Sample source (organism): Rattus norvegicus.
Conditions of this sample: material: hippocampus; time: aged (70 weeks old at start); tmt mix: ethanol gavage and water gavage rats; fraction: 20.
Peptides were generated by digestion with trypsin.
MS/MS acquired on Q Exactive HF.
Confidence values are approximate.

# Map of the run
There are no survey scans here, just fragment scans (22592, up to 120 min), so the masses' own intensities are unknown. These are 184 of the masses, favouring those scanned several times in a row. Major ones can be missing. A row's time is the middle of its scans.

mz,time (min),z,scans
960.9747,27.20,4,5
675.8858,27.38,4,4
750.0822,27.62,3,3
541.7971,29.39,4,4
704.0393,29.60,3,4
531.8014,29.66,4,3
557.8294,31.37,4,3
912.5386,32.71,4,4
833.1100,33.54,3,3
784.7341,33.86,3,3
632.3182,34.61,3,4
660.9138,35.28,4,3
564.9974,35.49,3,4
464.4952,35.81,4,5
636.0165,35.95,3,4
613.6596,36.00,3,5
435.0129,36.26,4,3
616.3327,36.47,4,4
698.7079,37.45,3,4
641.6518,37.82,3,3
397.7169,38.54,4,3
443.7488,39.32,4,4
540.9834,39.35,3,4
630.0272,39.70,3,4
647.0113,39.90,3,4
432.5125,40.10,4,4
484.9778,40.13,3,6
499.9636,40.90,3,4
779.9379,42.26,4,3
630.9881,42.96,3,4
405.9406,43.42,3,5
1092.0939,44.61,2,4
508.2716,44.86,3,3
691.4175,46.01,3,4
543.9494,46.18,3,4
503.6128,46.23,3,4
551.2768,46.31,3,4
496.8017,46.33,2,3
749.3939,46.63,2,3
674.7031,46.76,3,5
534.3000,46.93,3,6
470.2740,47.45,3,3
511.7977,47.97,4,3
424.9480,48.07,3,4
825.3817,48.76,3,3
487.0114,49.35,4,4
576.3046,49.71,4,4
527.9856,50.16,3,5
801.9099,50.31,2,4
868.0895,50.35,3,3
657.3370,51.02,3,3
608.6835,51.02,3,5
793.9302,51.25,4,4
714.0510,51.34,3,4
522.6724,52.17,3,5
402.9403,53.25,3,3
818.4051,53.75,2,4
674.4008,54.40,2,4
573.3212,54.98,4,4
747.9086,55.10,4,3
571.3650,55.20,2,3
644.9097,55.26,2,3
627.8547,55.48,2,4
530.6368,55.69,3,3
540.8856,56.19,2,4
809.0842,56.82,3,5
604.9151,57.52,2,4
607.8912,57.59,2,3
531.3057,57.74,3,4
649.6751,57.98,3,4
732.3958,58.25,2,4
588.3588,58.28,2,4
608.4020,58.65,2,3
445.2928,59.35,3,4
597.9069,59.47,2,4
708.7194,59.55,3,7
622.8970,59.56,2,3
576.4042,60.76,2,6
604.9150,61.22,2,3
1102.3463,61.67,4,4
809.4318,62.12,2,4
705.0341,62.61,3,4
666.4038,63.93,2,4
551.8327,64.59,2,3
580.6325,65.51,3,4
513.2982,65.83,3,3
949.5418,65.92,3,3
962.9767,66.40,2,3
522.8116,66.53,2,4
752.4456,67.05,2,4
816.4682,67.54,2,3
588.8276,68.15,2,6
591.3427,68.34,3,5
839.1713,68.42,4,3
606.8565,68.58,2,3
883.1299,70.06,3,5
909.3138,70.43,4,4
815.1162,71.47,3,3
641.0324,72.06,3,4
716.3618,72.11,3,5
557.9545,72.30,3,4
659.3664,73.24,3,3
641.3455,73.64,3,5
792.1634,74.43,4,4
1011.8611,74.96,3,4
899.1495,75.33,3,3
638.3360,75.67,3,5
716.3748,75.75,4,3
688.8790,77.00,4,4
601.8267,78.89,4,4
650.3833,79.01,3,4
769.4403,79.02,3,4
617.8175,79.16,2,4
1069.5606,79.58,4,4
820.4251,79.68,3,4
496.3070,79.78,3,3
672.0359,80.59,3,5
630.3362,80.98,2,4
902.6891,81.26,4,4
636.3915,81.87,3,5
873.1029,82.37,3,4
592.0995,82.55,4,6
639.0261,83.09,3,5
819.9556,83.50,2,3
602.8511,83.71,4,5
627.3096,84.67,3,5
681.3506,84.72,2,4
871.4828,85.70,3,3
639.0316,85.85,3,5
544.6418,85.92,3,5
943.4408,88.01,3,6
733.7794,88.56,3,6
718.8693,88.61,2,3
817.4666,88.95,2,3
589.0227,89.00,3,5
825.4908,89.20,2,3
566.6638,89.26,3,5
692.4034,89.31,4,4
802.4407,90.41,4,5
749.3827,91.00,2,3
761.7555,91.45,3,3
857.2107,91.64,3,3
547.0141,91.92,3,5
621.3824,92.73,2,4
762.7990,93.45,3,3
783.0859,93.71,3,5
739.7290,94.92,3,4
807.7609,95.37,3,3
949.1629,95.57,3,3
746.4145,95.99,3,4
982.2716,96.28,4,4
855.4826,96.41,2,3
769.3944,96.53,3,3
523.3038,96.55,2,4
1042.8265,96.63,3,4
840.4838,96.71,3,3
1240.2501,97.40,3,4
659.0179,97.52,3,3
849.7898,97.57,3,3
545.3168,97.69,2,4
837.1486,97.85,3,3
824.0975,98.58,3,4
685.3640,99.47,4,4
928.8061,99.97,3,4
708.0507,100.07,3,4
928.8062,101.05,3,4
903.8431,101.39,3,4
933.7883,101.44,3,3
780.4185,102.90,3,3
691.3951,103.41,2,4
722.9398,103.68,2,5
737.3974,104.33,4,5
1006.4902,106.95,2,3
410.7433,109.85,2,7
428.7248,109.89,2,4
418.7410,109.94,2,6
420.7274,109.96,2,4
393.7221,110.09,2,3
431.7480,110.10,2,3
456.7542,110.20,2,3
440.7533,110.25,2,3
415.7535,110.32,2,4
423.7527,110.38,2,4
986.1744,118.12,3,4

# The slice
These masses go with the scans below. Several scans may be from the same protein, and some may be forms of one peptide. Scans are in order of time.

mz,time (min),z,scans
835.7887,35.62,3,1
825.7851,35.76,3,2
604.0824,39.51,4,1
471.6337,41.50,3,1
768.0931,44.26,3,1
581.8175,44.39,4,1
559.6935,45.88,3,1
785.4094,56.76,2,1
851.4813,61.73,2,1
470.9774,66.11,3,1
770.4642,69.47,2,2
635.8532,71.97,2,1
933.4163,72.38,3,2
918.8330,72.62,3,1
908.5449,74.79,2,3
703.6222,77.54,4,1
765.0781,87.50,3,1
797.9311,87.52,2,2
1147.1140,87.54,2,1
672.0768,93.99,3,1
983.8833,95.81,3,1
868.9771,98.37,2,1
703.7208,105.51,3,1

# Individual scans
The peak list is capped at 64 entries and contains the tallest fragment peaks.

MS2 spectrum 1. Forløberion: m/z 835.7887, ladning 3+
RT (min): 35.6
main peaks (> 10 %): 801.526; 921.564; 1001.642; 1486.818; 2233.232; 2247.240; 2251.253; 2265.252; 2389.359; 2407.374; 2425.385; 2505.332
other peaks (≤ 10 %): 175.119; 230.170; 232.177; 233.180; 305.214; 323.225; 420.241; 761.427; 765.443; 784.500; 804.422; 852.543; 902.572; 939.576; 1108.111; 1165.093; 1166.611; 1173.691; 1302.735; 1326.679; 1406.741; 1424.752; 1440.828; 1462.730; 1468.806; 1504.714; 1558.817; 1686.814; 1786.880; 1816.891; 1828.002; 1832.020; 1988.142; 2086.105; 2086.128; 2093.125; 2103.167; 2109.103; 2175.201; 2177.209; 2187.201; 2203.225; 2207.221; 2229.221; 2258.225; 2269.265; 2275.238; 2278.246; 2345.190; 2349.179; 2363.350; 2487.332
Peptide: [TMTpro]-DK[TMTpro]S[Phospho]PSEGDVTPPK[TMTpro]R - 0.90; alternatively [TMTpro]-DK[TMTpro]SPS[Phospho]EGDVTPPK[TMTpro]R - 0.10
What each peak is, taking the likeliest candidate: 175.119: y1; 305.214: tag ion; 420.241: b1; 784.500: y4-NH3; 801.526: y4; 852.543: b2; 902.572: y5; 921.564: b3-H3PO4; 1001.642: y6; 1173.691: y8; 1302.735: y9; 1406.741: b8-H3PO4; 1468.806: y11-H2O; 1486.818: y11; 1504.714: b8; 1686.814: b10-H2O; 1988.142: y13-H3PO4; 2086.128: y13

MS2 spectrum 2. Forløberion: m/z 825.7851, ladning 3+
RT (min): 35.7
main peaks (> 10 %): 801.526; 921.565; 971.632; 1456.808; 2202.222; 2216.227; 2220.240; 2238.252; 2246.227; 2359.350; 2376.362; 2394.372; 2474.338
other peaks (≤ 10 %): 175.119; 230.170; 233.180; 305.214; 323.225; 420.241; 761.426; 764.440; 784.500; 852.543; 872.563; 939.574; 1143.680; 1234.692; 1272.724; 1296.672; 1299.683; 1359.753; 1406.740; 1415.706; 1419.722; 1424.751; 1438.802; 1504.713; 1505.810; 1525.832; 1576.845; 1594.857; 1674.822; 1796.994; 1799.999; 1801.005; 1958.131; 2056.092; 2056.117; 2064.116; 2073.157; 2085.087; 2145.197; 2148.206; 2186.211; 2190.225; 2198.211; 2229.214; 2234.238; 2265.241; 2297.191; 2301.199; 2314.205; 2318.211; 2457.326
Peptide: [TMTpro]-DK[TMTpro]S[Phospho]PSEGDVAPPK[TMTpro]R - 0.98
What each peak is: 175.119: y1; 305.214: tag ion; 420.241: b1; 784.500: y4-NH3; 801.526: y4; 852.543: b2; 872.563: y5; 921.565: b3-H3PO4; 971.632: y6; 1143.680: y8; 1234.692: b6-H3PO4; 1272.724: y9; 1359.753: y10; 1406.740: b8-H3PO4; 1438.802: y11-H2O; 1456.808: y11; 1504.713: b8; 1505.810: b9-H3PO4; 1525.832: y12-H3PO4; 1576.845: b10-H3PO4; 1674.822: b10; 1958.131: y13-H3PO4; 2056.117: y13

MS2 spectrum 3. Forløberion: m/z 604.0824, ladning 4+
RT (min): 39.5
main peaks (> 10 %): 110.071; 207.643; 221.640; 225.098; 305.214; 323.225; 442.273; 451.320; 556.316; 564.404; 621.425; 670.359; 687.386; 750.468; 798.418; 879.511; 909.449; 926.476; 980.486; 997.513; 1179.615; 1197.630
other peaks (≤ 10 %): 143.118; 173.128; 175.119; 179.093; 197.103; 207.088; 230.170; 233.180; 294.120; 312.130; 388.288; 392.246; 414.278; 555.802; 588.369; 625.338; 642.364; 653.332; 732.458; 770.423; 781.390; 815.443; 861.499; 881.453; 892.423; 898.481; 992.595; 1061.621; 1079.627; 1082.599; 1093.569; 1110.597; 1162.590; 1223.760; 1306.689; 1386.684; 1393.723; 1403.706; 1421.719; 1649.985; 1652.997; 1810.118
Peptide: [TMTpro]-HNNQQALSHSIEEGLK[TMTpro] - 0.99
What each peak is: 110.071: imm. H; 197.103: internal SH-CO; 207.088: internal SH-H2O; 221.640: b1^2; 225.098: internal SH; 294.120: internal SHS-H2O; 305.214: tag ion; 312.130: internal SHS; 414.278: a1; 442.273: b1; 451.320: y1; 555.802: b7^2; 556.316: b2; 564.404: y2; 621.425: y3; 642.364: a3; 653.332: b3-NH3; 670.359: b3; 732.458: y4-H2O; 750.468: y4; 770.423: a4; 781.390: b4-NH3; 798.418: b4; 861.499: y5-H2O; 879.511: y5; 898.481: a5; 909.449: b5-NH3; 926.476: b5; 980.486: b6-NH3; 992.595: y6; 997.513: b6; 1061.621: y7-H2O; 1079.627: y7; 1082.599: a7; 1093.569: b7-NH3; 1110.597: b7; 1179.615: b8-H2O; 1197.630: b8; 1393.723: a10; 1403.706: b10-H2O; 1421.719: b10

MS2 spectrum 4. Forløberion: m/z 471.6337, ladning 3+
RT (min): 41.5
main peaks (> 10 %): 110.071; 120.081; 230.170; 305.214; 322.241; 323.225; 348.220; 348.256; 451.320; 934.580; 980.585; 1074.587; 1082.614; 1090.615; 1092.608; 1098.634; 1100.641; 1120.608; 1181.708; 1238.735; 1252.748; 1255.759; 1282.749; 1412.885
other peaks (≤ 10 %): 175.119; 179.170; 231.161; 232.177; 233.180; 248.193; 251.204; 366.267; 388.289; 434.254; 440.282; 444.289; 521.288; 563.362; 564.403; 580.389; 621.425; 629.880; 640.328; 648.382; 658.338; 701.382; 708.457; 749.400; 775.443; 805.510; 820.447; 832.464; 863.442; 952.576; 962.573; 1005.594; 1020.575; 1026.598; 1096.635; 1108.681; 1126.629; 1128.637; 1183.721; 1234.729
Peptide: [TMTpro]-RFPSGIK[TMTpro] - 0.90
What each peak is: 120.081: imm. F; 231.161: b1^2; 305.214: tag ion; 451.320: y1; 564.403: y2; 580.389: a2; 621.425: y3; 708.457: y4; 775.443: b4-NH3; 805.510: y5; 832.464: b5-NH3; 934.580: a6; 952.576: y6; 962.573: b6; 1412.885: precursor

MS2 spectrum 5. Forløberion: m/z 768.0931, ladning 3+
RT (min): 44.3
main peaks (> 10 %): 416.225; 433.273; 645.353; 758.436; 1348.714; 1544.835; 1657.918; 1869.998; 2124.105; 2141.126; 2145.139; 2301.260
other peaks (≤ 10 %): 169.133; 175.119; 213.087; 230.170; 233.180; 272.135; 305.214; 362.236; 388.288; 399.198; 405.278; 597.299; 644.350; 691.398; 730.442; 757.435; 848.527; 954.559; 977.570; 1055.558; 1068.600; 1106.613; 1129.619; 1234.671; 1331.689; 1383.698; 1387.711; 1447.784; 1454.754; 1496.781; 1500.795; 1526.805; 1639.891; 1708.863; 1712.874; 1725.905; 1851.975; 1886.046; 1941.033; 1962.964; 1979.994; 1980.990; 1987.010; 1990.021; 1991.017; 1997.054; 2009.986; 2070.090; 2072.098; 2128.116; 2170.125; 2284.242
Peptide: [TMTpro]-GAPDLPVNQEEK[TMTpro]PGSR - 0.99
What each peak is: 175.119: y1; 213.087: internal PD; 305.214: tag ion; 362.236: b1; 399.198: y4-NH3; 405.278: a2; 416.225: y4; 433.273: b2; 645.353: b4; 691.398: internal EEK[TMTpro]; 730.442: a5; 758.436: b5; 848.527: y5; 954.559: b7; 977.570: y6; 1068.600: b8; 1106.613: y7; 1234.671: y8; 1331.689: y9-NH3; 1348.714: y9; 1447.784: y10; 1454.754: b11; 1544.835: y11; 1657.918: y12; 1851.975: y14-H2O; 1869.998: y14; 1941.033: y15

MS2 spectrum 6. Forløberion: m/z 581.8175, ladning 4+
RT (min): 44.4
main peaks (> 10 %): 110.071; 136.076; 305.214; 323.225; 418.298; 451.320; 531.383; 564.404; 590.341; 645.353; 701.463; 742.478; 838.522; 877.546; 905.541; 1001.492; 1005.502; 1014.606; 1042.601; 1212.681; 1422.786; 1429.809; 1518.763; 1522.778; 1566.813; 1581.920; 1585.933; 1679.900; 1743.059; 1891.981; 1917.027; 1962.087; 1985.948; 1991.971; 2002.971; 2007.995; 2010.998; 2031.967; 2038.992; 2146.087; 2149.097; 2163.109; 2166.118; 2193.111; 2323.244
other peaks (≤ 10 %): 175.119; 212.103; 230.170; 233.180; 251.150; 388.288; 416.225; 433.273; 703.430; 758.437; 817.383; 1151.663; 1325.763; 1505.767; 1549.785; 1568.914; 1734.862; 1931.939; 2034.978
Peptide: [TMTpro]-GAPDLPVNQEEK[TMTpro]PGSR, carrying a sodium ion in place of a proton (+21.982 Da) at an undetermined site - 0.40
What each peak is: 175.119: y1; 305.214: tag ion; 416.225: y4; 433.273: b2; 645.353: b4; 758.437: b5; 1549.785: y11-NH3; 1566.813: y11; 1679.900: y12; 1891.981: y14

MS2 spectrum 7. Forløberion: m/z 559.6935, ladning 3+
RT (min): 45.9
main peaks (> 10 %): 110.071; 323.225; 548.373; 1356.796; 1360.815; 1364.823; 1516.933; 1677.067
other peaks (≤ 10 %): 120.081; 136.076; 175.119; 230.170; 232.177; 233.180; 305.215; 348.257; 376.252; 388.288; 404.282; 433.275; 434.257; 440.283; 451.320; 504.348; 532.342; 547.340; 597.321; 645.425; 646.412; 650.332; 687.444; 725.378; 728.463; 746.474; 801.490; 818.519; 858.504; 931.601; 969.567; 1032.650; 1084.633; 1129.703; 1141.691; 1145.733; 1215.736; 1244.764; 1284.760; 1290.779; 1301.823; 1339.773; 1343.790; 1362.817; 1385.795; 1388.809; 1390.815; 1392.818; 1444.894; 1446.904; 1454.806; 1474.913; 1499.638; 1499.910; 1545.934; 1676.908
Peptide: [TMTpro]-AGVITLNRPK[TMTpro] - 0.99
What each peak is: 305.215: tag ion; 348.257: a1; 376.252: b1; 433.275: b2; 451.320: y1; 504.348: a3; 532.342: b3; 548.373: y2; 645.425: b4; 687.444: y3-NH3; 728.463: b5-H2O; 746.474: b5; 801.490: y4-NH3; 818.519: y4; 931.601: y5; 1032.650: y6; 1129.703: b8; 1145.733: y7; 1301.823: y9; 1677.067: precursor

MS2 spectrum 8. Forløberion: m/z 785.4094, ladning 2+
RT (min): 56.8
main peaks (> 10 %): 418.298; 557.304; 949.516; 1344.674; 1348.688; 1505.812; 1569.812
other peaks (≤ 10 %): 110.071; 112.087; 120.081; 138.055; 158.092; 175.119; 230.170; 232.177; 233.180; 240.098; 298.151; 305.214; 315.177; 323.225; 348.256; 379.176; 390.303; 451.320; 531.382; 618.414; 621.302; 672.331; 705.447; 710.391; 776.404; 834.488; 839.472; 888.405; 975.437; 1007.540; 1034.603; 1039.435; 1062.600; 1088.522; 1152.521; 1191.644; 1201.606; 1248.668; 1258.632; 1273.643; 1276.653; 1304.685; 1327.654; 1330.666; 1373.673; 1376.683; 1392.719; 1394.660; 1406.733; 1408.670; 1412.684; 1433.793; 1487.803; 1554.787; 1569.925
Peptide: [TMTpro]-LLSSEDIEGM[Oxidation]R - 0.99
What each peak is: 112.087: imm. R-NH3; 158.092: y1-NH3; 175.119: y1; 305.214: tag ion; 315.177: y3-CH4SO; 379.176: y3; 390.303: a1; 418.298: b1; 531.382: b2; 557.304: y5-CH4SO; 618.414: b3; 621.302: y5; 672.331: y6-CH4SO; 705.447: b4; 776.404: precursor-H2O^2; 834.488: b5; 888.405: y8-CH4SO; 949.516: b6; 975.437: y9-CH4SO; 1034.603: a7; 1039.435: y9; 1062.600: b7; 1088.522: y10-CH4SO; 1152.521: y10; 1191.644: b8; 1248.668: b9; 1569.812: precursor

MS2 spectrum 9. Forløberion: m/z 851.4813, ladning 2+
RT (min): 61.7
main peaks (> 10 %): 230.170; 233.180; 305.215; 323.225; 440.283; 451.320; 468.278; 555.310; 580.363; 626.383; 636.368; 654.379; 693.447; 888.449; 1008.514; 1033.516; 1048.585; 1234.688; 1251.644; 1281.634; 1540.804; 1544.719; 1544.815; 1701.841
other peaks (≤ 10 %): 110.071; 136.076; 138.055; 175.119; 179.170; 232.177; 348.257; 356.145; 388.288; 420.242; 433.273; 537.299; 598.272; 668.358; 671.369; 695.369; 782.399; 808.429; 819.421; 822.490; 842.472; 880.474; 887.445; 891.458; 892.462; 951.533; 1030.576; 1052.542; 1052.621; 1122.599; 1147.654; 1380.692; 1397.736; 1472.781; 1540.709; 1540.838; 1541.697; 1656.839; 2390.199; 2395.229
Peptide: [TMTpro]-YSVPEELEK[TMTpro] - 0.99
What each peak is: 136.076: imm. Y; 305.215: tag ion; 356.145: internal PEE; 440.283: a1; 451.320: y1; 468.278: b1; 537.299: b2-H2O; 555.310: b2; 580.363: y2; 598.272: internal PEELE; 626.383: a3; 636.368: b3-H2O; 654.379: b3; 693.447: y3; 822.490: y4; 842.472: precursor-H2O^2; 880.474: b5; 951.533: y5; 1030.576: y6-H2O; 1048.585: y6; 1122.599: b7; 1147.654: y7; 1234.688: y8; 1251.644: b8

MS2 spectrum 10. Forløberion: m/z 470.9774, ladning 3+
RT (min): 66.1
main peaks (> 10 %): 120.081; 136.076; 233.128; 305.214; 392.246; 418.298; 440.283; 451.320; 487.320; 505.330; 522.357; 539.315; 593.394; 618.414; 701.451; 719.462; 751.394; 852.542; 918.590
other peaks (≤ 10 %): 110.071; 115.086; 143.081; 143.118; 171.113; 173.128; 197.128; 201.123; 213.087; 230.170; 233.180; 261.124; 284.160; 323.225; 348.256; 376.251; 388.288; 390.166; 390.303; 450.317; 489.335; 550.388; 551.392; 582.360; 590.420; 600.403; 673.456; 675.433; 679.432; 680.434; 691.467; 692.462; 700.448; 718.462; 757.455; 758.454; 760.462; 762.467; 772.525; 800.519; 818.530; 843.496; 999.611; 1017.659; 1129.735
Peptide: [TMTpro]-ISLTVAAK[TMTpro] - 0.99
What each peak is: 115.086: internal AA-CO; 143.081: internal AA; 143.118: internal VA-CO; 171.113: internal VA; 173.128: internal SL-CO; 201.123: internal SL; 305.214: tag ion; 390.303: a1; 418.298: b1; 451.320: y1; 487.320: b2-H2O; 505.330: b2; 522.357: y2; 590.420: a3; 593.394: y3; 600.403: b3-H2O; 618.414: b3; 675.433: y4-NH3; 691.467: a4; 692.462: y4; 701.451: b4-H2O; 719.462: b4; 800.519: b5-H2O; 818.530: b5

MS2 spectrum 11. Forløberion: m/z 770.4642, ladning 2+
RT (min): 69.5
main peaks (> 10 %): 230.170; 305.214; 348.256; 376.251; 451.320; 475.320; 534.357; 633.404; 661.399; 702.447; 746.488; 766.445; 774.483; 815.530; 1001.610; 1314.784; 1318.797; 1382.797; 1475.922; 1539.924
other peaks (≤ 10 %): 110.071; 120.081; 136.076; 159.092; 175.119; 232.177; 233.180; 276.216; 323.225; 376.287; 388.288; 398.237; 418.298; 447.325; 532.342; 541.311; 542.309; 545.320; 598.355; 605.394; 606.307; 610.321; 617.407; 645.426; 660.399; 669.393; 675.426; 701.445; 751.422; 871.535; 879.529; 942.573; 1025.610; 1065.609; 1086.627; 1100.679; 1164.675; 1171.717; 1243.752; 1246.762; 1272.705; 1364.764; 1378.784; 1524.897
Peptide: [TMTpro]-AVWLPAM[Oxidation]K[TMTpro] - 0.99
What each peak is: 159.092: imm. W; 305.214: tag ion; 348.256: a1; 376.251: b1; 447.325: a2; 451.320: y1; 475.320: b2; 534.357: y2-CH4SO; 598.355: y2; 605.394: y3-CH4SO; 633.404: a3; 661.399: b3; 669.393: y3; 702.447: y4-CH4SO; 746.488: a4; 766.445: y4; 774.483: b4; 815.530: y5-CH4SO; 871.535: b5; 879.529: y5; 942.573: b6; 1001.610: y6-CH4SO; 1025.610: b7-CH4SO; 1065.609: y6; 1100.679: y7-CH4SO; 1164.675: y7; 1539.924: precursor

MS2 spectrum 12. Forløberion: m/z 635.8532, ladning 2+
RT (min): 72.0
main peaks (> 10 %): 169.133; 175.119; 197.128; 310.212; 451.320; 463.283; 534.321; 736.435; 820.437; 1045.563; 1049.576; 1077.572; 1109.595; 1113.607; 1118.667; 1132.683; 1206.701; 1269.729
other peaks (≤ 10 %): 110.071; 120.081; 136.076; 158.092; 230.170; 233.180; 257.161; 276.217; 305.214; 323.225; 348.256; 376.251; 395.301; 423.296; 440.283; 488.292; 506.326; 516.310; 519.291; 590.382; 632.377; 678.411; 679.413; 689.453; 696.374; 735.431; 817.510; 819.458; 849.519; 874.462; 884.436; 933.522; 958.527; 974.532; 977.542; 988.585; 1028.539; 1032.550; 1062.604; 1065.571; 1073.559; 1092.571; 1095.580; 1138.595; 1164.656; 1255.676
Peptide: [TMTpro]-M[Oxidation]MLMGLVR - 0.90
What each peak is: 158.092: y1-NH3; 175.119: y1; 257.161: y2-NH3; 305.214: tag ion; 519.291: b2-CH4SO; 632.377: b3-CH4SO; 696.374: b3; 819.458: y7; 820.437: b5-CH4SO; 884.436: b5; 933.522: b6-CH4SO

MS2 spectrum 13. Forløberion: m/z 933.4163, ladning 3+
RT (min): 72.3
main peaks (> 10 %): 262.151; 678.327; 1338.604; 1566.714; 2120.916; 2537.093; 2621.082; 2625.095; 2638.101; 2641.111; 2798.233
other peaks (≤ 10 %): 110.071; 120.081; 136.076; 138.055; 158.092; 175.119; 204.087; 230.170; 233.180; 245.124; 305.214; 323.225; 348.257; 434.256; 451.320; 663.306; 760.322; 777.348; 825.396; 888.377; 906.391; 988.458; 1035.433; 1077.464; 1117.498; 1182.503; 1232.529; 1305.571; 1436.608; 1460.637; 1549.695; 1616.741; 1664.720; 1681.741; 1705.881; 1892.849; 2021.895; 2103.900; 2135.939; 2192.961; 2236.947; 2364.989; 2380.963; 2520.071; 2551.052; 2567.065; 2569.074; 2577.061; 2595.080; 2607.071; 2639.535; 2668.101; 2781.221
Peptide: [TMTpro]-EEDFYEDLDRFEENGTQDSR - 0.99
What each peak is: 120.081: imm. F; 136.076: imm. Y; 158.092: y1-NH3; 175.119: y1; 245.124: y2-NH3; 262.151: y2; 305.214: tag ion; 434.256: b1; 663.306: y6; 678.327: b3; 760.322: y7-NH3; 777.348: y7; 825.396: b4; 888.377: y8-H2O; 906.391: y8; 988.458: b5; 1035.433: y9; 1117.498: b6; 1182.503: y10; 1232.529: b7; 1338.604: y11; 1436.608: y12-NH3; 1460.637: b9; 1549.695: y13-NH3; 1566.714: y13; 1616.741: b10; 1664.720: y14-NH3; 1681.741: y14; 1892.849: b12; 2021.895: b13; 2103.900: y17-NH3; 2120.916: y17; 2135.939: b14; 2192.961: b15; 2364.989: y19; 2520.071: b18-NH3; 2537.093: b18; 2798.233: precursor

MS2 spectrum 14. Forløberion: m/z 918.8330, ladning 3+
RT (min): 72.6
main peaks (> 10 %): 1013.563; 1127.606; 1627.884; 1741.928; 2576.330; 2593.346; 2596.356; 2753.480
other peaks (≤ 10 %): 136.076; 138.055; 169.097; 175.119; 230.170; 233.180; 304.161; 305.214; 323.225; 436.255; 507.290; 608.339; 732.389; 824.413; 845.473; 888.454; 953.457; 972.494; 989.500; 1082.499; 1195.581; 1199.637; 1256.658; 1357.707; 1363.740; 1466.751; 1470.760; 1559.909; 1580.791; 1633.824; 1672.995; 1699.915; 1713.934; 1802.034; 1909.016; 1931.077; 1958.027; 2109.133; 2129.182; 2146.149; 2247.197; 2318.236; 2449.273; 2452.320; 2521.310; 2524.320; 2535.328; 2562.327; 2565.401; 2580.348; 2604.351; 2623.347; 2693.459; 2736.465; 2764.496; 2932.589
Peptide: [TMTpro]-MATSEEELK[TMTpro]NPAISLVEER - 0.99
What each peak is: 175.119: y1; 304.161: y2; 305.214: tag ion; 436.255: b1; 507.290: b2; 608.339: b3; 732.389: y6; 824.413: b5; 845.473: y7; 953.457: b6; 1013.563: y9; 1082.499: b7; 1127.606: y10; 1195.581: b8; 1559.909: y11; 1627.884: b9; 1672.995: y12; 1713.934: a10; 1741.928: b10; 1802.034: y13; 1931.077: y14

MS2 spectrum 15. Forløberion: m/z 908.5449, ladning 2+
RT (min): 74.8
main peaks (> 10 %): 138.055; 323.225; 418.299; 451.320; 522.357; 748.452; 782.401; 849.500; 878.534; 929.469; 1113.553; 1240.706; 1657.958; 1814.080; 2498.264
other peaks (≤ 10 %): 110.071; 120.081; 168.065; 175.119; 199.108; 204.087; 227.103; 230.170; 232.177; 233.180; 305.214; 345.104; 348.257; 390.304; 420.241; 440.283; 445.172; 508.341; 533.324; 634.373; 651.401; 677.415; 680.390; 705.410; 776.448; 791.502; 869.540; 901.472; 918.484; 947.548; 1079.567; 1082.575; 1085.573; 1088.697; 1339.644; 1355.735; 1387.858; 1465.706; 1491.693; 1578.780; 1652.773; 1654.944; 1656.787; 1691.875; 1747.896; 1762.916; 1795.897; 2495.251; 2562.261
Peptide: [TMTpro]-LQSSNIFTVAK[TMTpro] - 0.90
What each peak is: 120.081: imm. F; 305.214: tag ion; 390.304: a1; 418.299: b1; 451.320: y1; 522.357: y2; 869.540: y5; 947.548: b6

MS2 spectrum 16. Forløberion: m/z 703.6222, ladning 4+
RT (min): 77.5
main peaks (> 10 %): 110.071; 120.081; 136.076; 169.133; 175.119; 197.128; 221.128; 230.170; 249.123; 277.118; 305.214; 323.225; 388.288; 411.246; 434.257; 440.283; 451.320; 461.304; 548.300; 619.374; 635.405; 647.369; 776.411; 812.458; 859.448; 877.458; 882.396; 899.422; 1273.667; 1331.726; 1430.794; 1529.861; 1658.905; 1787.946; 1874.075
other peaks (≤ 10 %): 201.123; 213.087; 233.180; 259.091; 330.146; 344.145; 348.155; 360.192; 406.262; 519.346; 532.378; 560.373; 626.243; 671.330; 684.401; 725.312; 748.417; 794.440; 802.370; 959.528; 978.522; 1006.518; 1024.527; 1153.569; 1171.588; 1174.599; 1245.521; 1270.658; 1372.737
Peptide: [TMTpro]-ENVETFEEVVK[TMTpro]PMMEHVR - 0.99
What each peak is: 110.071: imm. H; 120.081: imm. F; 175.119: y1; 221.128: internal TF-CO; 249.123: internal TF; 259.091: internal EE; 277.118: internal FE; 305.214: tag ion; 406.262: a1; 411.246: y3; 434.257: b1; 532.378: internal VK[TMTpro]; 548.300: b2; 619.374: a3; 626.243: internal PMMEH; 647.369: b3; 671.330: y5; 725.312: internal PMMEHV; 748.417: a4; 776.411: b4; 802.370: y6; 859.448: b5-H2O; 877.458: b5; 882.396: y7-NH3; 899.422: y7; 1006.518: b6-H2O; 1024.527: b6; 1153.569: b7; 1331.726: y8; 1430.794: y9; 1529.861: y10; 1658.905: y11; 1787.946: y12

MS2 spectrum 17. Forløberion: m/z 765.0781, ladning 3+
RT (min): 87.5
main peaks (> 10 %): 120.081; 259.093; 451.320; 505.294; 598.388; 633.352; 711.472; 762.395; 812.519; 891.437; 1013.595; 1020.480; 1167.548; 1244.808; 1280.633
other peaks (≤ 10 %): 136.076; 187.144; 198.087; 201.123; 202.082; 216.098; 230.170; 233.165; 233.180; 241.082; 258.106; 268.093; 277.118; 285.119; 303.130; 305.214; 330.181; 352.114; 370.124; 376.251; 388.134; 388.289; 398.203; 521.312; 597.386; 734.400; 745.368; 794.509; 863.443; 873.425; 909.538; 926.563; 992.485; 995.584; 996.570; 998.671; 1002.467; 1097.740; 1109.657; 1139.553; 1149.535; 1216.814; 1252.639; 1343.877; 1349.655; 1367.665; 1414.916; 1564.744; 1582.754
Peptide: [TMTpro]-AEQEEEFISNTLFK[TMTpro] - 0.99
What each peak is: 120.081: imm. F; 198.087: internal NT-H2O; 201.123: internal IS; 202.082: internal SN; 216.098: internal NT; 241.082: internal EE-H2O; 259.093: internal EE; 277.118: internal EF; 285.119: internal SNT-H2O; 303.130: internal SNT; 305.214: tag ion; 370.124: internal EEE-H2O; 376.251: b1; 388.134: internal EEE; 451.320: y1; 505.294: b2; 598.388: y2; 633.352: b3; 711.472: y3; 734.400: a4; 745.368: b4-NH3; 762.395: b4; 794.509: y4-H2O; 812.519: y4; 863.443: a5; 873.425: b5-H2O; 891.437: b5; 909.538: y5-NH3; 926.563: y5; 992.485: a6; 995.584: y6-H2O; 996.570: y6-NH3; 1002.467: b6-H2O; 1013.595: y6; 1020.480: b6; 1109.657: y7-NH3; 1139.553: a7; 1149.535: b7-H2O; 1167.548: b7; 1252.639: a8; 1280.633: b8; 1349.655: b9-H2O; 1367.665: b9; 1564.744: b11-H2O; 1582.754: b11

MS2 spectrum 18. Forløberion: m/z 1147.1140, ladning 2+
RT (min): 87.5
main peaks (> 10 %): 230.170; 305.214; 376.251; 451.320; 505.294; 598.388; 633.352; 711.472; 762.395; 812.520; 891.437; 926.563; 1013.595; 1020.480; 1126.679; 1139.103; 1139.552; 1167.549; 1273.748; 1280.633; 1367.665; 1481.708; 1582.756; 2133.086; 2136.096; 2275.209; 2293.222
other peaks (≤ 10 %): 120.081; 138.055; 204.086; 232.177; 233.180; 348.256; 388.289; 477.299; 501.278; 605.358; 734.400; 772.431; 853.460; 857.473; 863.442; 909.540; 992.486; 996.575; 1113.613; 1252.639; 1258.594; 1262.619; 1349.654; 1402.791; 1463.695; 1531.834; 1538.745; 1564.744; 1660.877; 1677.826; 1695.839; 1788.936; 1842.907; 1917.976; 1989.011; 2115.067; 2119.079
Same neutral mass as scan 17, in a different charge state and at about the same time. The peaks in common include that scan's b9, b11, y1, y2, y3, y4, y5 and y6.
Peptide: [TMTpro]-AEQEEEFISNTLFK[TMTpro] - 0.99
What each peak is: 120.081: imm. F; 305.214: tag ion; 348.256: a1; 376.251: b1; 451.320: y1; 477.299: a2; 505.294: b2; 598.388: y2; 605.358: a3; 633.352: b3; 711.472: y3; 734.400: a4; 762.395: b4; 812.520: y4; 863.442: a5; 891.437: b5; 909.540: y5-NH3; 926.563: y5; 992.486: a6; 996.575: y6-NH3; 1013.595: y6; 1020.480: b6; 1126.679: y7; 1139.552: a7; 1167.549: b7; 1252.639: a8; 1262.619: b8-H2O; 1273.748: y8; 1280.633: b8; 1349.654: b9-H2O; 1367.665: b9; 1402.791: y9; 1463.695: b10-H2O; 1481.708: b10; 1531.834: y10; 1564.744: b11-H2O; 1582.756: b11; 1660.877: y11; 1677.826: b12-H2O; 1695.839: b12; 1788.936: y12; 1842.907: b13; 1917.976: y13; 2293.222: precursor

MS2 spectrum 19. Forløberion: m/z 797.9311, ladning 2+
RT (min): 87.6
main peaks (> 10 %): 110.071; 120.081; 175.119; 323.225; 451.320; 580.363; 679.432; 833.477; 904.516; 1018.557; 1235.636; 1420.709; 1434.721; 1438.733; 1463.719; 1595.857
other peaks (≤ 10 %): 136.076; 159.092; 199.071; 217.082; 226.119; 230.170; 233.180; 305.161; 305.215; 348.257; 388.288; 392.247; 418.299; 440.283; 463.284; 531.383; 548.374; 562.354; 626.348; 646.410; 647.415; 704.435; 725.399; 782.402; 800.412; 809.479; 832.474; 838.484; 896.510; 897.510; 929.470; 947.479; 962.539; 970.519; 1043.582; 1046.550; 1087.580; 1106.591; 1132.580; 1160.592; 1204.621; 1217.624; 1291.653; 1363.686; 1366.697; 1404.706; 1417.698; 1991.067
Peptide: [TMTpro]-SAYSSFVNLFR - 0.90
What each peak is: 120.081: imm. F; 136.076: imm. Y; 175.119: y1; 305.161: y2-NH3; 305.215: tag ion; 392.247: b1; 463.284: b2; 626.348: b3; 782.402: b5-H2O; 800.412: b5; 929.470: b6-H2O; 947.479: b6; 1018.557: a7; 1046.550: b7; 1132.580: y9; 1160.592: b8

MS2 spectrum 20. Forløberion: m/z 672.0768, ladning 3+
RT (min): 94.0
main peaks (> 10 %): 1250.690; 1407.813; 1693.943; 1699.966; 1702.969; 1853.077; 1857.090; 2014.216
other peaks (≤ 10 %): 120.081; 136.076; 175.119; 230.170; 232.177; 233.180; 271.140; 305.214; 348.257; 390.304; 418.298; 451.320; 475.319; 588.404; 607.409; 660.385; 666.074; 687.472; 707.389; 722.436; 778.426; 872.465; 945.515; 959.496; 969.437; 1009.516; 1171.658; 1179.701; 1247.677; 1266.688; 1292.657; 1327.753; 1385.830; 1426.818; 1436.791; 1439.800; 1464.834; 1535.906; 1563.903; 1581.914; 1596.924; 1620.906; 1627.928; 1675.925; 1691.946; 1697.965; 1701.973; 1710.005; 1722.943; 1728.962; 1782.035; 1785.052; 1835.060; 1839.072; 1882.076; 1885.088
Peptide: no reliable match

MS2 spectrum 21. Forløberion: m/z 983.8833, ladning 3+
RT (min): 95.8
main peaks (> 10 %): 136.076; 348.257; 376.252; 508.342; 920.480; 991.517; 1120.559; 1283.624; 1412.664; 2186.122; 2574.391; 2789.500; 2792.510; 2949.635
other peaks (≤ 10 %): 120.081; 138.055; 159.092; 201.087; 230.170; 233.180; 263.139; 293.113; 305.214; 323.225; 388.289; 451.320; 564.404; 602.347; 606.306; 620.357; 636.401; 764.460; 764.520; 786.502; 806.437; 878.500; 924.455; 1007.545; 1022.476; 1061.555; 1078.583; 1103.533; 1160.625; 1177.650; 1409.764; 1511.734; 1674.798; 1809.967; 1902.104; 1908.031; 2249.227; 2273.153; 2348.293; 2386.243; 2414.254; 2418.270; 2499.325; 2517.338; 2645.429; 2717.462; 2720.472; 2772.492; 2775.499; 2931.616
Peptide: none found

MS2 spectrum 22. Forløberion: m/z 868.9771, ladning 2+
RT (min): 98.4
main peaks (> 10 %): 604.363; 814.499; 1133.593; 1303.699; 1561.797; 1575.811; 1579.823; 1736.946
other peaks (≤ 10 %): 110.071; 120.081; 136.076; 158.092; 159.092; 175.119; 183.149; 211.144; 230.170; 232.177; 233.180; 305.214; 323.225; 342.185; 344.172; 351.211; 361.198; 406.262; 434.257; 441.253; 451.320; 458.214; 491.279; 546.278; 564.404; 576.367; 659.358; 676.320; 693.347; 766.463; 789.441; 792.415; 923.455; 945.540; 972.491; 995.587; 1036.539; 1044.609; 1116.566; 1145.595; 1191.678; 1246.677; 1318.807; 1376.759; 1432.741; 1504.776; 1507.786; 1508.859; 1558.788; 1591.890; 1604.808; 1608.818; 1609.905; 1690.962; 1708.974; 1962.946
Peptide: [TMTpro]-EGLPLMVFANWR - 0.99
What each peak is: 120.081: imm. F; 158.092: y1-NH3; 159.092: imm. W; 175.119: y1; 305.214: tag ion; 342.185: internal PLM; 344.172: y2-NH3; 361.198: y2; 406.262: a1; 434.257: b1; 441.253: internal PLMV; 458.214: y3-NH3; 491.279: b2; 546.278: y4; 576.367: a3; 604.363: b3; 659.358: internal PLMVFA; 676.320: y5-NH3; 693.347: y5; 792.415: y6; 814.499: b5; 923.455: y7; 945.540: b6; 1036.539: y8; 1044.609: b7; 1116.566: y9-NH3; 1133.593: y9; 1191.678: b8; 1246.677: y10; 1303.699: y11; 1376.759: b10; 1736.946: precursor

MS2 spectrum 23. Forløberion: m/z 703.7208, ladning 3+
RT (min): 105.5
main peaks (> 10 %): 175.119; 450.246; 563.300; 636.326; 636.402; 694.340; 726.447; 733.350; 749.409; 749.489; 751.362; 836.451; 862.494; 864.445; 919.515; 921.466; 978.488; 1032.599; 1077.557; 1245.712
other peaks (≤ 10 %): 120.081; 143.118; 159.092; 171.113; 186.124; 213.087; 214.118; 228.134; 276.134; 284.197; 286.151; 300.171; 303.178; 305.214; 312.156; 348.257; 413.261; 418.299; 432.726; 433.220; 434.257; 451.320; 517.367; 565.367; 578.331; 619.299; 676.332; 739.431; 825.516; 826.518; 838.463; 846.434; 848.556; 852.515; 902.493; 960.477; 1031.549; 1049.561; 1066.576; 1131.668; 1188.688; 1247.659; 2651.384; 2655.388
Peptide: [TMTpro]-EEMGIGGVLGLLWFQR - 0.99
What each peak is: 120.081: imm. F; 143.118: internal GI-CO; 159.092: imm. W; 171.113: internal GI; 175.119: y1; 214.118: internal GGV; 228.134: internal GIG; 276.134: internal FQ; 284.197: internal LGL; 286.151: y2-NH3; 300.171: internal LW; 303.178: y2; 305.214: tag ion; 433.220: y3-NH3; 434.257: b1; 450.246: y3; 563.300: b2; 619.299: y4-NH3; 636.326: y4; 676.332: b3-H2O; 694.340: b3; 733.350: b4-H2O; 749.409: y5; 751.362: b4; 836.451: a5; 846.434: b5-H2O; 862.494: y6; 864.445: b5; 902.493: y7-NH3; 919.515: y7; 921.466: b6; 960.477: b7-H2O; 978.488: b7; 1032.599: y8; 1049.561: a8; 1077.557: b8; 1131.668: y9; 1188.688: y10; 1245.712: y11; 1247.659: b10

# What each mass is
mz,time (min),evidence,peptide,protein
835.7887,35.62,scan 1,[TMTpro]-DK[TMTpro]S[Phospho]PSEGDVTPPK[TMTpro]R (site uncertain),Cracdl
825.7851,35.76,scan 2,[TMTpro]-DK[TMTpro]S[Phospho]PSEGDVAPPK[TMTpro]R,Cracdl
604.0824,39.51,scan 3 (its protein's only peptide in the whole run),[TMTpro]-HNNQQALSHSIEEGLK[TMTpro],Rnf2 (rests on one peptide)
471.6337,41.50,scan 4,[TMTpro]-RFPSGIK[TMTpro],Gla
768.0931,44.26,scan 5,[TMTpro]-GAPDLPVNQEEK[TMTpro]PGSR,Cracdl
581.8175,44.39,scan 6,[TMTpro]-GAPDLPVNQEEK[TMTpro]PGSR with a sodium ion in place of a proton (+21.982 Da); the site is not settled (only a guess),"Cracdl, if the peptide is right"
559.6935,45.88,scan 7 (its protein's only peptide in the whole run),[TMTpro]-AGVITLNRPK[TMTpro],Hibch (rests on one peptide)
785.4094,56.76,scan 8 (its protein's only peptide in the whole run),[TMTpro]-LLSSEDIEGM[Oxidation]R,Metap1 (rests on one peptide)
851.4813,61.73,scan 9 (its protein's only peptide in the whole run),[TMTpro]-YSVPEELEK[TMTpro],Pcdhga12 (rests on one peptide)
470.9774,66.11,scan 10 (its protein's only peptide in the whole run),[TMTpro]-ISLTVAAK[TMTpro],Retreg1 (rests on one peptide)
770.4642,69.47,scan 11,[TMTpro]-AVWLPAM[Oxidation]K[TMTpro],Ap1b1
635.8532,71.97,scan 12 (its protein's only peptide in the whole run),[TMTpro]-M[Oxidation]MLMGLVR,Prxl2a (rests on one peptide)
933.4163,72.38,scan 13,[TMTpro]-EEDFYEDLDRFEENGTQDSR,Gucy1b1
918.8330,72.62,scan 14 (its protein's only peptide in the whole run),[TMTpro]-MATSEEELK[TMTpro]NPAISLVEER,Chst1 (rests on one peptide)
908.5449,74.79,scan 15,[TMTpro]-LQSSNIFTVAK[TMTpro],Ap1b1
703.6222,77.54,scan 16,[TMTpro]-ENVETFEEVVK[TMTpro]PMMEHVR,Tsc1
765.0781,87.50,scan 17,[TMTpro]-AEQEEEFISNTLFK[TMTpro],Ccdc6
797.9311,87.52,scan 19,[TMTpro]-SAYSSFVNLFR,Pikfyve
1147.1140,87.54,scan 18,[TMTpro]-AEQEEEFISNTLFK[TMTpro],Ccdc6
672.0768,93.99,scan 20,unlabelled,-
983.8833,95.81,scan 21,unlabelled,-
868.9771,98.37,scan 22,[TMTpro]-EGLPLMVFANWR,Acaca
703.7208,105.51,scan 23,[TMTpro]-EEMGIGGVLGLLWFQR,Acly

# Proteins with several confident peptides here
- Scans 1, 2 and 5: 3 peptides of CRACD like (Cracdl, A0A8I6AQQ3). These scans cover residues 511-524, 574-587 and 1033-1048 of its 1160 residues. Scan 6 may belong here too.
- Scans 11 and 15: 2 peptides of AP-1 complex subunit beta-1 (Ap1b1, P52303). These scans cover residues 724-731 and 880-890 of its 949 residues.